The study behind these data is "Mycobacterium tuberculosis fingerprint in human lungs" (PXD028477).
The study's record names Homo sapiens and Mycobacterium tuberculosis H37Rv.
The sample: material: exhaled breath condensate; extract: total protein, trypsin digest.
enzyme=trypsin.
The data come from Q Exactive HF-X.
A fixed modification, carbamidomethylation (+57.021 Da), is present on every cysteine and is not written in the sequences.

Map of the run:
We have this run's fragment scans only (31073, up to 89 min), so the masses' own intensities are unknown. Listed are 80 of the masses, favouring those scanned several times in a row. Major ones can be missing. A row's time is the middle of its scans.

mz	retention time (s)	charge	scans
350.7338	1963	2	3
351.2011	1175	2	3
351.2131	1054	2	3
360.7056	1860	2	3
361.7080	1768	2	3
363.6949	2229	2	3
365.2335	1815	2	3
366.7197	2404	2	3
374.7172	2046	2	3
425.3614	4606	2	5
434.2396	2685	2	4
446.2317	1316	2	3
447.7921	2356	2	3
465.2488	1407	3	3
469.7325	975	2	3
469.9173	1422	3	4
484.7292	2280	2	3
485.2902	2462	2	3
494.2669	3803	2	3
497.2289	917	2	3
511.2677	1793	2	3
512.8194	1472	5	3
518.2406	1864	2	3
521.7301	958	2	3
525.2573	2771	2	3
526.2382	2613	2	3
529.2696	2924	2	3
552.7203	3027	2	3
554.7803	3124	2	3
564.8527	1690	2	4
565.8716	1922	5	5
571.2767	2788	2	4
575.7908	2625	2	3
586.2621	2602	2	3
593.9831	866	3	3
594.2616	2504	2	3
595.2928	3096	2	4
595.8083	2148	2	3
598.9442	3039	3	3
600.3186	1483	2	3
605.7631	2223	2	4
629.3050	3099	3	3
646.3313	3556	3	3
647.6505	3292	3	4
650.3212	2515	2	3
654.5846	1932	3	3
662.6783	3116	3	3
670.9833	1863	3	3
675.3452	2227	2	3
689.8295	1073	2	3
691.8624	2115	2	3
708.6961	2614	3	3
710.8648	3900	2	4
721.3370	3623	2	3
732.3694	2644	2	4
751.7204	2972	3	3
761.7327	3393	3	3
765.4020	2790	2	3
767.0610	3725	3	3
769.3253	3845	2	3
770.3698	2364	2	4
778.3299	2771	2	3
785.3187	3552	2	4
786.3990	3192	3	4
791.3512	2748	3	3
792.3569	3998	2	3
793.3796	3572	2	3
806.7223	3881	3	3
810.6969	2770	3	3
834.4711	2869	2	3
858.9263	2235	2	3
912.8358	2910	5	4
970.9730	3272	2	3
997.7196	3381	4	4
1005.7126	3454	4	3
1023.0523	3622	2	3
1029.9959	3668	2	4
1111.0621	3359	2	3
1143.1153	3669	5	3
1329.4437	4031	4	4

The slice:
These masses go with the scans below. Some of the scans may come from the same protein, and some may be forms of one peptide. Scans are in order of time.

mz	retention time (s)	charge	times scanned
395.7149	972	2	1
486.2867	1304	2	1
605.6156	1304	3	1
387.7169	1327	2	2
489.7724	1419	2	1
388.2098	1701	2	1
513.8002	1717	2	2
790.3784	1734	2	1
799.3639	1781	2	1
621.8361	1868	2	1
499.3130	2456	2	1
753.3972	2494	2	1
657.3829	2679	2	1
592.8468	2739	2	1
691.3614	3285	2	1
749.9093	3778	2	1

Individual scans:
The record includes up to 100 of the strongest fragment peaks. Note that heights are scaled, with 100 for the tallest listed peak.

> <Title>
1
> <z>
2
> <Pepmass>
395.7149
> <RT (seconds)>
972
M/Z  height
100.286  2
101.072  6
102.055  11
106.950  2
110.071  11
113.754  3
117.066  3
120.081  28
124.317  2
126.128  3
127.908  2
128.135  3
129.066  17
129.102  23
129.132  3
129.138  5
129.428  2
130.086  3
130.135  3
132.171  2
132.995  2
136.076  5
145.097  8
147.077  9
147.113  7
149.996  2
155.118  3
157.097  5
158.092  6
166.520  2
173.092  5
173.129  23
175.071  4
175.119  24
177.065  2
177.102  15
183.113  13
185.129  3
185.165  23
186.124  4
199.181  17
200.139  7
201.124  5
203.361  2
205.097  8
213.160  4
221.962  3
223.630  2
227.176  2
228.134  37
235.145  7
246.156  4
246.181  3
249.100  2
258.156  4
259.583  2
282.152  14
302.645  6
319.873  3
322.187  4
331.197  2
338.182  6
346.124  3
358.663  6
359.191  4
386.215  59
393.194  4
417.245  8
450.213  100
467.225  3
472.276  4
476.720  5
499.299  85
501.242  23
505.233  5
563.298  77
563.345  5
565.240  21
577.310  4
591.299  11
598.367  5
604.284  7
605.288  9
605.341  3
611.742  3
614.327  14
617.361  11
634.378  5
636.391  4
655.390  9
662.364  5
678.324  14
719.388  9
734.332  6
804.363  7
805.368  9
Suggested sequence: AGVIGM[+15.9949]AR (confidence 0.99)
Matched peaks: 175.119 y1 | 246.156 y2 | 393.194 y3 | 450.213 y4 | 563.298 y5 | 282.152 y5(2+) | 662.364 y6 | 719.388 y7 | 129.066 b2 | 228.134 b3 | 158.092 y1-17 | 386.215 y4-64 | 499.299 y5-64 | 598.367 y6-64 | 655.390 y7-64 | 101.072 a2 | 200.139 a3

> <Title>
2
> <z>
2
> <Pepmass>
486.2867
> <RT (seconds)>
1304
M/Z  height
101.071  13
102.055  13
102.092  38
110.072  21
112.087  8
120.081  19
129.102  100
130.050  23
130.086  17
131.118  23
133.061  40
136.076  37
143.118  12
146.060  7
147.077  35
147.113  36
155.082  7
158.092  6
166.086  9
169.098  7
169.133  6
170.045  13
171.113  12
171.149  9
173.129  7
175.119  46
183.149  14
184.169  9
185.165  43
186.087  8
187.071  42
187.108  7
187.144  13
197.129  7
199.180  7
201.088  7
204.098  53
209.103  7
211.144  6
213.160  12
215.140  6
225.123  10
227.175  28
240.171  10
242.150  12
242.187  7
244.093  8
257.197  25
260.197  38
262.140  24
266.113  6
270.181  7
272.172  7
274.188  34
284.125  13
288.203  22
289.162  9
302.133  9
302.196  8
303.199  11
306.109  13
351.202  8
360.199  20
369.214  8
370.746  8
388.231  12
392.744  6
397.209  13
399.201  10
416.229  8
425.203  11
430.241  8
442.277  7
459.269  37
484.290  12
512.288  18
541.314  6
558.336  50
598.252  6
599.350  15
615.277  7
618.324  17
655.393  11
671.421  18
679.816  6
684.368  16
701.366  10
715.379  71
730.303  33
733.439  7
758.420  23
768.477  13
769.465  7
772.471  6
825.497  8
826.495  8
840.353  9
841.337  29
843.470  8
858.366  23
Suggested sequence: KKPPFGIGQ (confidence 0.99)
Matched peaks: 147.077 y1 | 204.098 y2 | 618.324 y6 | 715.379 y7 | 843.470 y8 | 257.197 b2 | 655.393 b6 | 768.477 b7 | 825.497 b8 | 130.050 y1-17 | 186.087 y2-18 | 187.071 y2-17 | 240.171 b2-17 | 101.071 Imm-Q | 120.081 Imm-F

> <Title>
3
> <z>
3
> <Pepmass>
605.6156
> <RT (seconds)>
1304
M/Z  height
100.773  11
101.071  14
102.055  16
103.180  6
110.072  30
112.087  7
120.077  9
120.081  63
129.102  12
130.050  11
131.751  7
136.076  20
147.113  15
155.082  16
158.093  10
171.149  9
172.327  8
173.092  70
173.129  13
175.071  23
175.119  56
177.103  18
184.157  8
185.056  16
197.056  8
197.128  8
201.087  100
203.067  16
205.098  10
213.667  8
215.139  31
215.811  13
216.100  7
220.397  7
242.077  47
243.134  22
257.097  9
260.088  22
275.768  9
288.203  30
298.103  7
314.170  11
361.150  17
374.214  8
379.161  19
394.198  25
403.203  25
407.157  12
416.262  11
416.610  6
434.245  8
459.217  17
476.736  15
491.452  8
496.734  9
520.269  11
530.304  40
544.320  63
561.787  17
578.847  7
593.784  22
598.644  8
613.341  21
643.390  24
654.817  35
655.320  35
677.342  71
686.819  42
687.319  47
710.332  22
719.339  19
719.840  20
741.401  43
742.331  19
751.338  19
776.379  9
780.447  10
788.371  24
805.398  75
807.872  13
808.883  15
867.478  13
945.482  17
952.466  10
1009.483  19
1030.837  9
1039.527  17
Suggested sequence: AELEGEM[+15.9949]GDSHVGLQAR (confidence 0.99)
Matched peaks: 175.119 y1 | 374.214 y3 | 544.320 y5 | 643.390 y6 | 780.447 y7 | 867.478 y8 | 434.245 y8(2+) | 1039.527 y10 | 520.269 y10(2+) | 593.784 y11(2+) | 686.819 y13(2+) | 751.338 y14(2+) | 201.087 b2 | 314.170 b3 | 158.093 y1-17 | 561.787 y11-64(2+) | 654.817 y13-64(2+) | 719.339 y14-64(2+) | 742.331 y14-18(2+) | 173.092 a2 | 242.077 internal GDS-18 | 260.088 internal GDS | 101.071 Imm-Q | 102.055 Imm-E | 110.072 Imm-H | 112.087 Imm-R-17 | 655.320 y13-64(2+) 13C | 687.319 y13(2+) 13C | 719.840 y14-64(2+) 13C

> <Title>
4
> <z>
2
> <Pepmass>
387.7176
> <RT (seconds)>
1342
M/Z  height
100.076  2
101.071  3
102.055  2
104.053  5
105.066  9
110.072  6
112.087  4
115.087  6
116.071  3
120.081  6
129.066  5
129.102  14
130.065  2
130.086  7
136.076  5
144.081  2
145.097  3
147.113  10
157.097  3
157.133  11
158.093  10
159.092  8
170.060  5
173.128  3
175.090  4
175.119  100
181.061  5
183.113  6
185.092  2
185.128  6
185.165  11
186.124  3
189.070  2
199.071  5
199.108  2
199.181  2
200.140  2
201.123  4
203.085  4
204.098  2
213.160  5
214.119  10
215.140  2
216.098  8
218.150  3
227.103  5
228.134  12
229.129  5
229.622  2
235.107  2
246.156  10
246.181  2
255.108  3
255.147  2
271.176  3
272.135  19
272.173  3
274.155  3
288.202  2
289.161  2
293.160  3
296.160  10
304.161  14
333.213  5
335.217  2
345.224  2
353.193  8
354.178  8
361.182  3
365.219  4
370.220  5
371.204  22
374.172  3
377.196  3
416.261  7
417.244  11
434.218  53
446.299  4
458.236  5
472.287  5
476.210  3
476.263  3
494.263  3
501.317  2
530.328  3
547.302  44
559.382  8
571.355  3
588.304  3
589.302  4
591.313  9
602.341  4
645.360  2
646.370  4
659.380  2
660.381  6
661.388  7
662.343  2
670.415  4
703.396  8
Compared with scan 1, this peptide measures about 15.99 Da lighter. Shared peaks include that scan's b2, b3, y1 and y2. Moved by the same mass, divided by the ion's charge: scan 1's y3 to 377.196, y4 to 434.218, y5 to 547.302, y5(2+) to 274.155, y6 to 646.370.
Suggested sequence: AGVIGMAR (confidence 0.99)
Matched peaks: 175.119 y1 | 246.156 y2 | 377.196 y3 | 434.218 y4 | 547.302 y5 | 274.155 y5(2+) | 646.370 y6 | 703.396 y7 | 129.066 b2 | 228.134 b3 | 158.093 y1-17 | 229.129 y2-17 | 101.071 a2 | 200.140 a3 | 104.053 Imm-M | 112.087 Imm-R-17

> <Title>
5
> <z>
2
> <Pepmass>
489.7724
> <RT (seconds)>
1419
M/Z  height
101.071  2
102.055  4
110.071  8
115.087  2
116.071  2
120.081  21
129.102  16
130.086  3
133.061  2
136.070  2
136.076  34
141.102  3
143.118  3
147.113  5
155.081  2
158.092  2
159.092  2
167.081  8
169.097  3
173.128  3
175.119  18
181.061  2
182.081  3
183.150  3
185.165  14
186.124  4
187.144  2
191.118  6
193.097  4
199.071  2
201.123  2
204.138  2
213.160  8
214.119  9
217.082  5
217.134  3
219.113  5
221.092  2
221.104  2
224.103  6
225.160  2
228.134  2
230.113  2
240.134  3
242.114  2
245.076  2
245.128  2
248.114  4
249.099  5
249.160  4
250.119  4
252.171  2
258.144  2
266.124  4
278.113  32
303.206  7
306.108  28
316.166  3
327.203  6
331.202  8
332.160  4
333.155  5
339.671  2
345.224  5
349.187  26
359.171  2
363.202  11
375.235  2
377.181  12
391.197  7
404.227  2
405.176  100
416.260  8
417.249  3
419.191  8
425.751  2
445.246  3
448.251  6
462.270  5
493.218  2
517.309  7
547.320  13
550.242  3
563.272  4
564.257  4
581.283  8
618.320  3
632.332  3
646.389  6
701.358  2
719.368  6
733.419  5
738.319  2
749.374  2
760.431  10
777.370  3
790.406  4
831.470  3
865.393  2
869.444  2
Suggested sequence: FANVVTTAR (confidence 0.90)
Matched peaks: 175.119 y1 | 448.251 y4 | 547.320 y5 | 646.389 y6 | 760.431 y7 | 831.470 y8 | 219.113 b2 | 333.155 b3 | 158.092 y1-17 | 191.118 a2 | 120.081 Imm-F

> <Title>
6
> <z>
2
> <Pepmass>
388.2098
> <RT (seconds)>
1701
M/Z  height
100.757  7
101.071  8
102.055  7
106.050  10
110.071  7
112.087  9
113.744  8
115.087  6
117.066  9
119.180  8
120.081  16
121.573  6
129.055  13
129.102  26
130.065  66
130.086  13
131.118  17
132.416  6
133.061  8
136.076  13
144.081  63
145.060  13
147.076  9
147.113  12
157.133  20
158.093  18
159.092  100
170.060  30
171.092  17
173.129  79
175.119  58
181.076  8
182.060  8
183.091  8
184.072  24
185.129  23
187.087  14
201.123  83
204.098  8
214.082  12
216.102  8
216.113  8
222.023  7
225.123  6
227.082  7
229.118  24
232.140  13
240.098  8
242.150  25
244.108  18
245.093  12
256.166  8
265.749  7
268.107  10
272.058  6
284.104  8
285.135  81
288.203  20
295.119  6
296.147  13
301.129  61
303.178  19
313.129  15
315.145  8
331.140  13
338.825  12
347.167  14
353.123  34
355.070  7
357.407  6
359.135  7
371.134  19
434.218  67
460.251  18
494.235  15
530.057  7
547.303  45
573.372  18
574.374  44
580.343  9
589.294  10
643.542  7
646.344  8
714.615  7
Suggested sequence: DLIMAGR (confidence 0.98)
Matched peaks: 175.119 y1 | 232.140 y2 | 303.178 y3 | 434.218 y4 | 547.303 y5 | 229.118 b2 | 158.093 y1-17 | 201.123 a2 | 112.087 Imm-R-17

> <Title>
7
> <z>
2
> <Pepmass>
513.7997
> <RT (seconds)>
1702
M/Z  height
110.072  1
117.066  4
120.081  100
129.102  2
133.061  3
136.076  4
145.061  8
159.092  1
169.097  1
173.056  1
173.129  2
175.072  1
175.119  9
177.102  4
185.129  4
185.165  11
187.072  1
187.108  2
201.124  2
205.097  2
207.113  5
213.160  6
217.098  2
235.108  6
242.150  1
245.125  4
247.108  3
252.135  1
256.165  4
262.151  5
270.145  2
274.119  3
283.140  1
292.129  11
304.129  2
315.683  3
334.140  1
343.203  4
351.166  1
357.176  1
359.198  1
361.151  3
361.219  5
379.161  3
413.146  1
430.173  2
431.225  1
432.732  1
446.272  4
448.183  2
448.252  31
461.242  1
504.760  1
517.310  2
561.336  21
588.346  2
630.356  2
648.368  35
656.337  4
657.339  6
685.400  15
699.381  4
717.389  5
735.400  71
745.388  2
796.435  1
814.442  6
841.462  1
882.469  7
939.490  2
Suggested sequence: VIEPAAGLTR (confidence 0.90)
Matched peaks: 175.119 y1 | 446.272 y4 | 517.310 y5 | 588.346 y6 | 685.400 y7 | 343.203 y7(2+) | 814.442 y8 | 213.160 b2 | 796.435 y8-18 | 185.165 a2

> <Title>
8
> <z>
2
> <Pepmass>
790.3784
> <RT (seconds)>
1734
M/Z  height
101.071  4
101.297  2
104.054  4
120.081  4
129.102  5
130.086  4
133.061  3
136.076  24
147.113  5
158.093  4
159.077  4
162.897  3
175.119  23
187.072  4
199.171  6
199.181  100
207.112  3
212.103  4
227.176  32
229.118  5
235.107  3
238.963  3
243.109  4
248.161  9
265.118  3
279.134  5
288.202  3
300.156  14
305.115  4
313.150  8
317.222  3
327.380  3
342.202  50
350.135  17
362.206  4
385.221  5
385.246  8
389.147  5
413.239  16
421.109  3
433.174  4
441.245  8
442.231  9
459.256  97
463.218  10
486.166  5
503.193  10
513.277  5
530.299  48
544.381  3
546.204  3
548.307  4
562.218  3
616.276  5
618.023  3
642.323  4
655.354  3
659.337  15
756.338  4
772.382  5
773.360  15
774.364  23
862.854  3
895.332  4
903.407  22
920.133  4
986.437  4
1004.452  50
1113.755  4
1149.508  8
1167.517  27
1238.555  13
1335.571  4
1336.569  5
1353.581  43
Suggested sequence: LIDAYTEDEAPNTK (confidence 0.99)
Matched peaks: 147.113 y1 | 248.161 y2 | 362.206 y3 | 459.256 y4 | 530.299 y5 | 659.337 y6 | 774.364 y7 | 903.407 y8 | 1004.452 y9 | 1167.517 y10 | 1238.555 y11 | 1353.581 y12 | 227.176 b2 | 342.202 b3 | 413.239 b4 | 129.102 y1-18 | 130.086 y1-17 | 441.245 y4-18 | 442.231 y4-17 | 986.437 y9-18 | 1149.508 y10-18 | 1335.571 y12-18 | 199.181 a2 | 385.246 a4 | 159.077 internal DA-28 | 187.072 internal DA | 207.112 internal AY-28 | 212.103 internal PN | 229.118 internal ID | 235.107 internal AY | 265.118 internal YT | 300.156 internal IDA | 313.150 internal PNT | 350.135 internal DAY | 463.218 internal IDAY | 136.076 Imm-Y | 1336.569 y12-18 13C

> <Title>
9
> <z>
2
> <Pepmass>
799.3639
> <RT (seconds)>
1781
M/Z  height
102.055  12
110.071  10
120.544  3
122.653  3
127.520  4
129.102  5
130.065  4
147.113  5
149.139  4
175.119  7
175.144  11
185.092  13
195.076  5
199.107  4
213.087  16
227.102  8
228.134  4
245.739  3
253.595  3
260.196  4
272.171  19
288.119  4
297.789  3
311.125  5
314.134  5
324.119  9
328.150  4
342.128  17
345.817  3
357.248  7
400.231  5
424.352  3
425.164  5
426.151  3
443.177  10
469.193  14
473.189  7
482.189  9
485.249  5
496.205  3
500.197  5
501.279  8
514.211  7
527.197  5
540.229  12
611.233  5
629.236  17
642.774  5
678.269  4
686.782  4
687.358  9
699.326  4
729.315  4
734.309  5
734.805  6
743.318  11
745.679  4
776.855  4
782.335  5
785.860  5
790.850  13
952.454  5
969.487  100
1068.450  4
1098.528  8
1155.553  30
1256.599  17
Suggested sequence: DPETGEPGQWTQPR (confidence 0.99)
Matched peaks: 175.119 y1 | 272.171 y2 | 400.231 y3 | 501.279 y4 | 687.358 y5 | 969.487 y8 | 485.249 y8(2+) | 1098.528 y9 | 1155.553 y10 | 1256.599 y11 | 213.087 b2 | 342.128 b3 | 443.177 b4 | 500.197 b5 | 629.236 b6 | 952.454 y8-17 | 195.076 b2-18 | 324.119 b3-18 | 425.164 b4-18 | 482.189 b5-18 | 611.233 b6-18 | 185.092 a2 | 314.134 a3 | 790.850 parent-17(2+) | 199.107 internal PE-28 | 227.102 internal PE | 288.119 internal ETG | 328.150 internal PET | 514.211 internal PETGE | 102.055 Imm-E

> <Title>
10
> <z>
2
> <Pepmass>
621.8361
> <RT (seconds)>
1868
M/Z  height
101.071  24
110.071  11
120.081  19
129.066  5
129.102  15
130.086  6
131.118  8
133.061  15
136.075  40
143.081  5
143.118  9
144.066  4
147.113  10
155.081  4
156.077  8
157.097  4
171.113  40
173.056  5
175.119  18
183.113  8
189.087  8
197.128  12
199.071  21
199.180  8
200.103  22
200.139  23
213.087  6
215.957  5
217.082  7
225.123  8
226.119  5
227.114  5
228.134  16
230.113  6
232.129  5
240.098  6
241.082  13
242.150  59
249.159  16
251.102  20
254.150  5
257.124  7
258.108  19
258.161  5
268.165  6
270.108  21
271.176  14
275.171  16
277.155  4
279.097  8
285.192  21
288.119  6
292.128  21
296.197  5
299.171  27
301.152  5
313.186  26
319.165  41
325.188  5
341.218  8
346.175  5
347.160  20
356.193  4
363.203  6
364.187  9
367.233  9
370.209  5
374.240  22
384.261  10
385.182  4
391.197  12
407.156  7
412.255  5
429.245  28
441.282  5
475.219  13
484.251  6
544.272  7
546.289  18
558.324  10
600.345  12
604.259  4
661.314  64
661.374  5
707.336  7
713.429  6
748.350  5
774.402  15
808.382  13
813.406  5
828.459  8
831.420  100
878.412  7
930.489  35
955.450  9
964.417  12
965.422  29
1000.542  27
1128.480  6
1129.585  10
Suggested sequence: IGAAVGIN[+0.9840]GDVGAK (confidence 0.99)
Matched peaks: 147.113 y1 | 275.171 y3 | 374.240 y4 | 546.289 y6 | 661.314 y7 | 774.402 y8 | 831.420 y9 | 930.489 y10 | 1129.585 y13 | 171.113 b2 | 242.150 b3 | 313.186 b4 | 412.255 b5 | 129.102 y1-18 | 130.086 y1-17 | 200.139 y2-18 | 813.406 y9-18 | 143.118 a2 | 285.192 a4 | 384.261 a5 | 200.103 internal GAA | 228.134 internal AVG | 299.171 internal GAAV | 341.218 internal AVGI

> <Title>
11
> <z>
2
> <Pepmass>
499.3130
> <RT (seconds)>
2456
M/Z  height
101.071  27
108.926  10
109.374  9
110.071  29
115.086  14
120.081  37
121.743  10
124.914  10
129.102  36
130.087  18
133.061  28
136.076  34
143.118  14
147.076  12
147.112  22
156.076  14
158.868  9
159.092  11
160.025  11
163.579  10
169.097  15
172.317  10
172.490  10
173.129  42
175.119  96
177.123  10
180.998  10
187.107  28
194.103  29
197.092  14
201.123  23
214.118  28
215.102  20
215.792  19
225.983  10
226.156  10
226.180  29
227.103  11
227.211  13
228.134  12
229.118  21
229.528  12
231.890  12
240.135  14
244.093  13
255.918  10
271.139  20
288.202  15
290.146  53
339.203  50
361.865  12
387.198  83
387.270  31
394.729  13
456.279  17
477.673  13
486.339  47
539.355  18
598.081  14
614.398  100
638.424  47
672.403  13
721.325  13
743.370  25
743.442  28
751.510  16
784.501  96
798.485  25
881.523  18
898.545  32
Suggested sequence: VNGLQVVLR (confidence 0.99)
Matched peaks: 175.119 y1 | 288.202 y2 | 387.270 y3 | 486.339 y4 | 614.398 y5 | 784.501 y7 | 898.545 y8 | 214.118 b2 | 271.139 b3 | 881.523 y8-17 | 197.092 b2-17 | 101.071 Imm-Q

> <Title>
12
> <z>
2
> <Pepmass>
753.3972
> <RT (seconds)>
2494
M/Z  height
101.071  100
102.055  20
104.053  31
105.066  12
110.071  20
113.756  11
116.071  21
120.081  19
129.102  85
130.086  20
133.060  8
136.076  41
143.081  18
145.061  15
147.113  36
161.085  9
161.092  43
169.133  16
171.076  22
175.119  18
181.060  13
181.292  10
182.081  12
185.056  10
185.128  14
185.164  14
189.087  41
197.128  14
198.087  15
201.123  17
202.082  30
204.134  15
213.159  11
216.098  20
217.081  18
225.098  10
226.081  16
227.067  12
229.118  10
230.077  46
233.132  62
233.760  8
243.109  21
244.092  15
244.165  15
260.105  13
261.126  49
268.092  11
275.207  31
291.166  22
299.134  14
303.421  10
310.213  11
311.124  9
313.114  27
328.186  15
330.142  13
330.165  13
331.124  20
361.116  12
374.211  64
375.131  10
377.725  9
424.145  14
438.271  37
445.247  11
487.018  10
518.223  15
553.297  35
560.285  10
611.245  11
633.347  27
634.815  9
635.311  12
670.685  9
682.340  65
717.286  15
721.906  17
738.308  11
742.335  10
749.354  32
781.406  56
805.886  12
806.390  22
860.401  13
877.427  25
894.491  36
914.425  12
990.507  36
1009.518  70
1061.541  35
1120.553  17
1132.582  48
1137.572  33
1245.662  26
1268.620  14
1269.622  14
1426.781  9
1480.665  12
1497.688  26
Suggested sequence: M[+15.9949]LLAAIQTEEVSGK (confidence 0.99)
Matched peaks: 147.113 y1 | 204.134 y2 | 291.166 y3 | 877.427 y8 | 990.507 y9 | 1061.541 y10 | 1132.582 y11 | 1245.662 y12 | 261.126 b2 | 374.211 b3 | 445.247 b4 | 129.102 y1-18 | 130.086 y1-17 | 860.401 y8-17 | 197.128 b2-64 | 310.213 b3-64 | 233.132 a2 | 101.071 Imm-Q | 102.055 Imm-E | 104.053 Imm-M

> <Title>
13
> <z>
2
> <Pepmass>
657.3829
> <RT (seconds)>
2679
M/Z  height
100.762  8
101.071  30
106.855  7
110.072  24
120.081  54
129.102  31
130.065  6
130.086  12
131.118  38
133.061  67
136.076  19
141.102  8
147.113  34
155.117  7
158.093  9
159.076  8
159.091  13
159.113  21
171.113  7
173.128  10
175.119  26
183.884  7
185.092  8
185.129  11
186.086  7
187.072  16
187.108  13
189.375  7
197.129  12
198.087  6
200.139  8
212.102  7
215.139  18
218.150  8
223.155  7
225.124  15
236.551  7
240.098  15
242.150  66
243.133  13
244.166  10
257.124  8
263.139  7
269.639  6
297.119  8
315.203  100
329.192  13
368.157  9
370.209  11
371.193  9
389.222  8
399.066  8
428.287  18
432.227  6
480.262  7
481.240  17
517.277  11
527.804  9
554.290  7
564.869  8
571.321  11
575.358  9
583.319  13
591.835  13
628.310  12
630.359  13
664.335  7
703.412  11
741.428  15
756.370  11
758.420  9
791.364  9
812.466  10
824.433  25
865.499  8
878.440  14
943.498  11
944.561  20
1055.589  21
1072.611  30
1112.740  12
Suggested sequence: IQQGALQFIPAK (confidence 0.99)
Matched peaks: 147.113 y1 | 218.150 y2 | 315.203 y3 | 428.287 y4 | 575.358 y5 | 703.412 y6 | 944.561 y9 | 1072.611 y10 | 242.150 b2 | 370.209 b3 | 129.102 y1-18 | 130.086 y1-17 | 200.139 y2-18 | 1055.589 y10-17 | 225.124 b2-17 | 480.262 b5-18 | 481.240 b5-17 | 257.124 internal QGA | 101.071 Imm-Q | 120.081 Imm-F
Likely interfering peptide: IEQMAGLLEPGR, 2+, precursor 657.35. Ions: 175.119 y1 | 243.133 b2 | 329.192 y3 | 371.193 b3 | 571.321 y5 | 741.428 y7 | 812.466 y8 | 943.498 y9

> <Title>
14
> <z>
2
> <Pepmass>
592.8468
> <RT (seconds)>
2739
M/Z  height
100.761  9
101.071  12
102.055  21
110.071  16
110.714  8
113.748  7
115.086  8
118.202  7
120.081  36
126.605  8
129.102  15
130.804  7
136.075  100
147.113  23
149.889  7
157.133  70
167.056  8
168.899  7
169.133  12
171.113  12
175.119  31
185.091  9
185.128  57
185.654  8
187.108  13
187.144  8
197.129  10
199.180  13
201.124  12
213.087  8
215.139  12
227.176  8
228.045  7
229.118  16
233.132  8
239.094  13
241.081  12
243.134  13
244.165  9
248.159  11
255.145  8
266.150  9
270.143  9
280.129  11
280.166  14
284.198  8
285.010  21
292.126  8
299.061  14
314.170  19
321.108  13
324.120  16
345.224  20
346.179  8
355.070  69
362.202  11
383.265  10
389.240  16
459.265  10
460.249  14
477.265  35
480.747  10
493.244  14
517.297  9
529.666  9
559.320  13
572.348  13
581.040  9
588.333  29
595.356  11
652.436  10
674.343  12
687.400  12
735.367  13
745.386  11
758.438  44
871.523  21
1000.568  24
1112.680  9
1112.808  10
Suggested sequence: ALELAVAQIEK (confidence 0.99)
Matched peaks: 147.113 y1 | 389.240 y3 | 517.297 y4 | 588.333 y5 | 687.400 y6 | 758.438 y7 | 871.523 y8 | 1000.568 y9 | 185.128 b2 | 314.170 b3 | 129.102 y1-18 | 157.133 a2 | 284.198 internal LAV | 101.071 Imm-Q | 102.055 Imm-E

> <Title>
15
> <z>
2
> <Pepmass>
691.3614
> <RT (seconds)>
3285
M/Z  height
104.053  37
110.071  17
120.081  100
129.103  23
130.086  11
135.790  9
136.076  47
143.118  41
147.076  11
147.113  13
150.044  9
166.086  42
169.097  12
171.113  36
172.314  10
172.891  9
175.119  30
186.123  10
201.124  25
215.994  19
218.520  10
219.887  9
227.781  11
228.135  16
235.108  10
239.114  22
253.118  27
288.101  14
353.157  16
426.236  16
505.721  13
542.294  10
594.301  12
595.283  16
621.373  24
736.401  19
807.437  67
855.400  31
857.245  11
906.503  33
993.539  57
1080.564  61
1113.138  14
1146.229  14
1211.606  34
Suggested sequence: VAMSSVADYLAVR (confidence 0.99)
Matched peaks: 175.119 y1 | 621.373 y5 | 736.401 y6 | 807.437 y7 | 906.503 y8 | 993.539 y9 | 1080.564 y10 | 1211.606 y11 | 171.113 b2 | 143.118 a2 | 104.053 Imm-M | 136.076 Imm-Y

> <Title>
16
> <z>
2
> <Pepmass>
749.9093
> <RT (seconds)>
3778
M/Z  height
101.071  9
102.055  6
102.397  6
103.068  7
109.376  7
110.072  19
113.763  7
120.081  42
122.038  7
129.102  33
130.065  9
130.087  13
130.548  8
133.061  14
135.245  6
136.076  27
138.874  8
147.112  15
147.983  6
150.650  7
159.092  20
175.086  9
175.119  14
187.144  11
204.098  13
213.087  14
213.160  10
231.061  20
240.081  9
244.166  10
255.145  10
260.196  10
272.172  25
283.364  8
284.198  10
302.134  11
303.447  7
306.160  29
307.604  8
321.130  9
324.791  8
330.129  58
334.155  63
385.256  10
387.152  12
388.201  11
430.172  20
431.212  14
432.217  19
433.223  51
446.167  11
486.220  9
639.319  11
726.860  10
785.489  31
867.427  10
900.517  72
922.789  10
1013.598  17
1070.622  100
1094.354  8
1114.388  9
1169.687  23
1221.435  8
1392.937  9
Suggested sequence: DDVVGIDSSIILPR (confidence 0.99)
Matched peaks: 175.119 y1 | 272.172 y2 | 385.256 y3 | 785.489 y7 | 900.517 y8 | 1013.598 y9 | 1070.622 y10 | 1169.687 y11 | 231.061 b2 | 330.129 b3 | 486.220 b5 | 255.145 y2-17 | 302.134 a3

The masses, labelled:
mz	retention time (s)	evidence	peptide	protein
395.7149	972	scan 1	AGVIGM[+15.9949]AR	mabA
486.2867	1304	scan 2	KKPPFGIGQ	glyQS
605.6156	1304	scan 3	AELEGEM[+15.9949]GDSHVGLQAR	recA
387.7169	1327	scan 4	AGVIGMAR	mabA
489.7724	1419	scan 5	FANVVTTAR	glyQS
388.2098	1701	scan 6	DLIMAGR	purB
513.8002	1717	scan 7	VIEPAAGLTR	glyQS
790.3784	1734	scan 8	LIDAYTEDEAPNTK	glyQS
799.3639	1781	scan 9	DPETGEPGQWTQPR	glyQS
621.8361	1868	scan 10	IGAAVGIN[+0.9840]GDVGAK	guaB1
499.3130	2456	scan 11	VNGLQVVLR	purB
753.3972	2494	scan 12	M[+15.9949]LLAAIQTEEVSGK	Conserved protein (I6X831)
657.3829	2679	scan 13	IQQGALQFIPAK	mabA
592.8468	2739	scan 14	ALELAVAQIEK	recA
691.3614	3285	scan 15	VAMSSVADYLAVR	glyQS
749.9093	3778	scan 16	DDVVGIDSSIILPR	glyQS

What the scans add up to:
- Scans 1, 4 and 13: 2 peptides of 3-oxoacyl-[acyl-carrier-protein] reductase MabA (mabA, P9WGT3, Mycobacterium tuberculosis). These scans cover residues 158-165 and 198-209 of its 247 residues.
- Scans 2, 5, 7, 8, 9, 15 and 16: 7 peptides of Glycine--tRNA ligase (glyQS, P9WFV7, Mycobacterium tuberculosis). These scans cover residues 62-75, 127-140, 174-191, 322-331, 337-350 and 447-459 of its 463 residues.
- Scans 3 and 14: 2 peptides of Protein RecA (recA, P9WHJ3, Mycobacterium tuberculosis). These scans cover residues 10-20 and 154-170 of its 790 residues.
- Scans 6 and 11: 2 peptides of Adenylosuccinate lyase (purB, I6XWA1, Mycobacterium tuberculosis). These scans cover residues 139-145 and 292-300 of its 472 residues.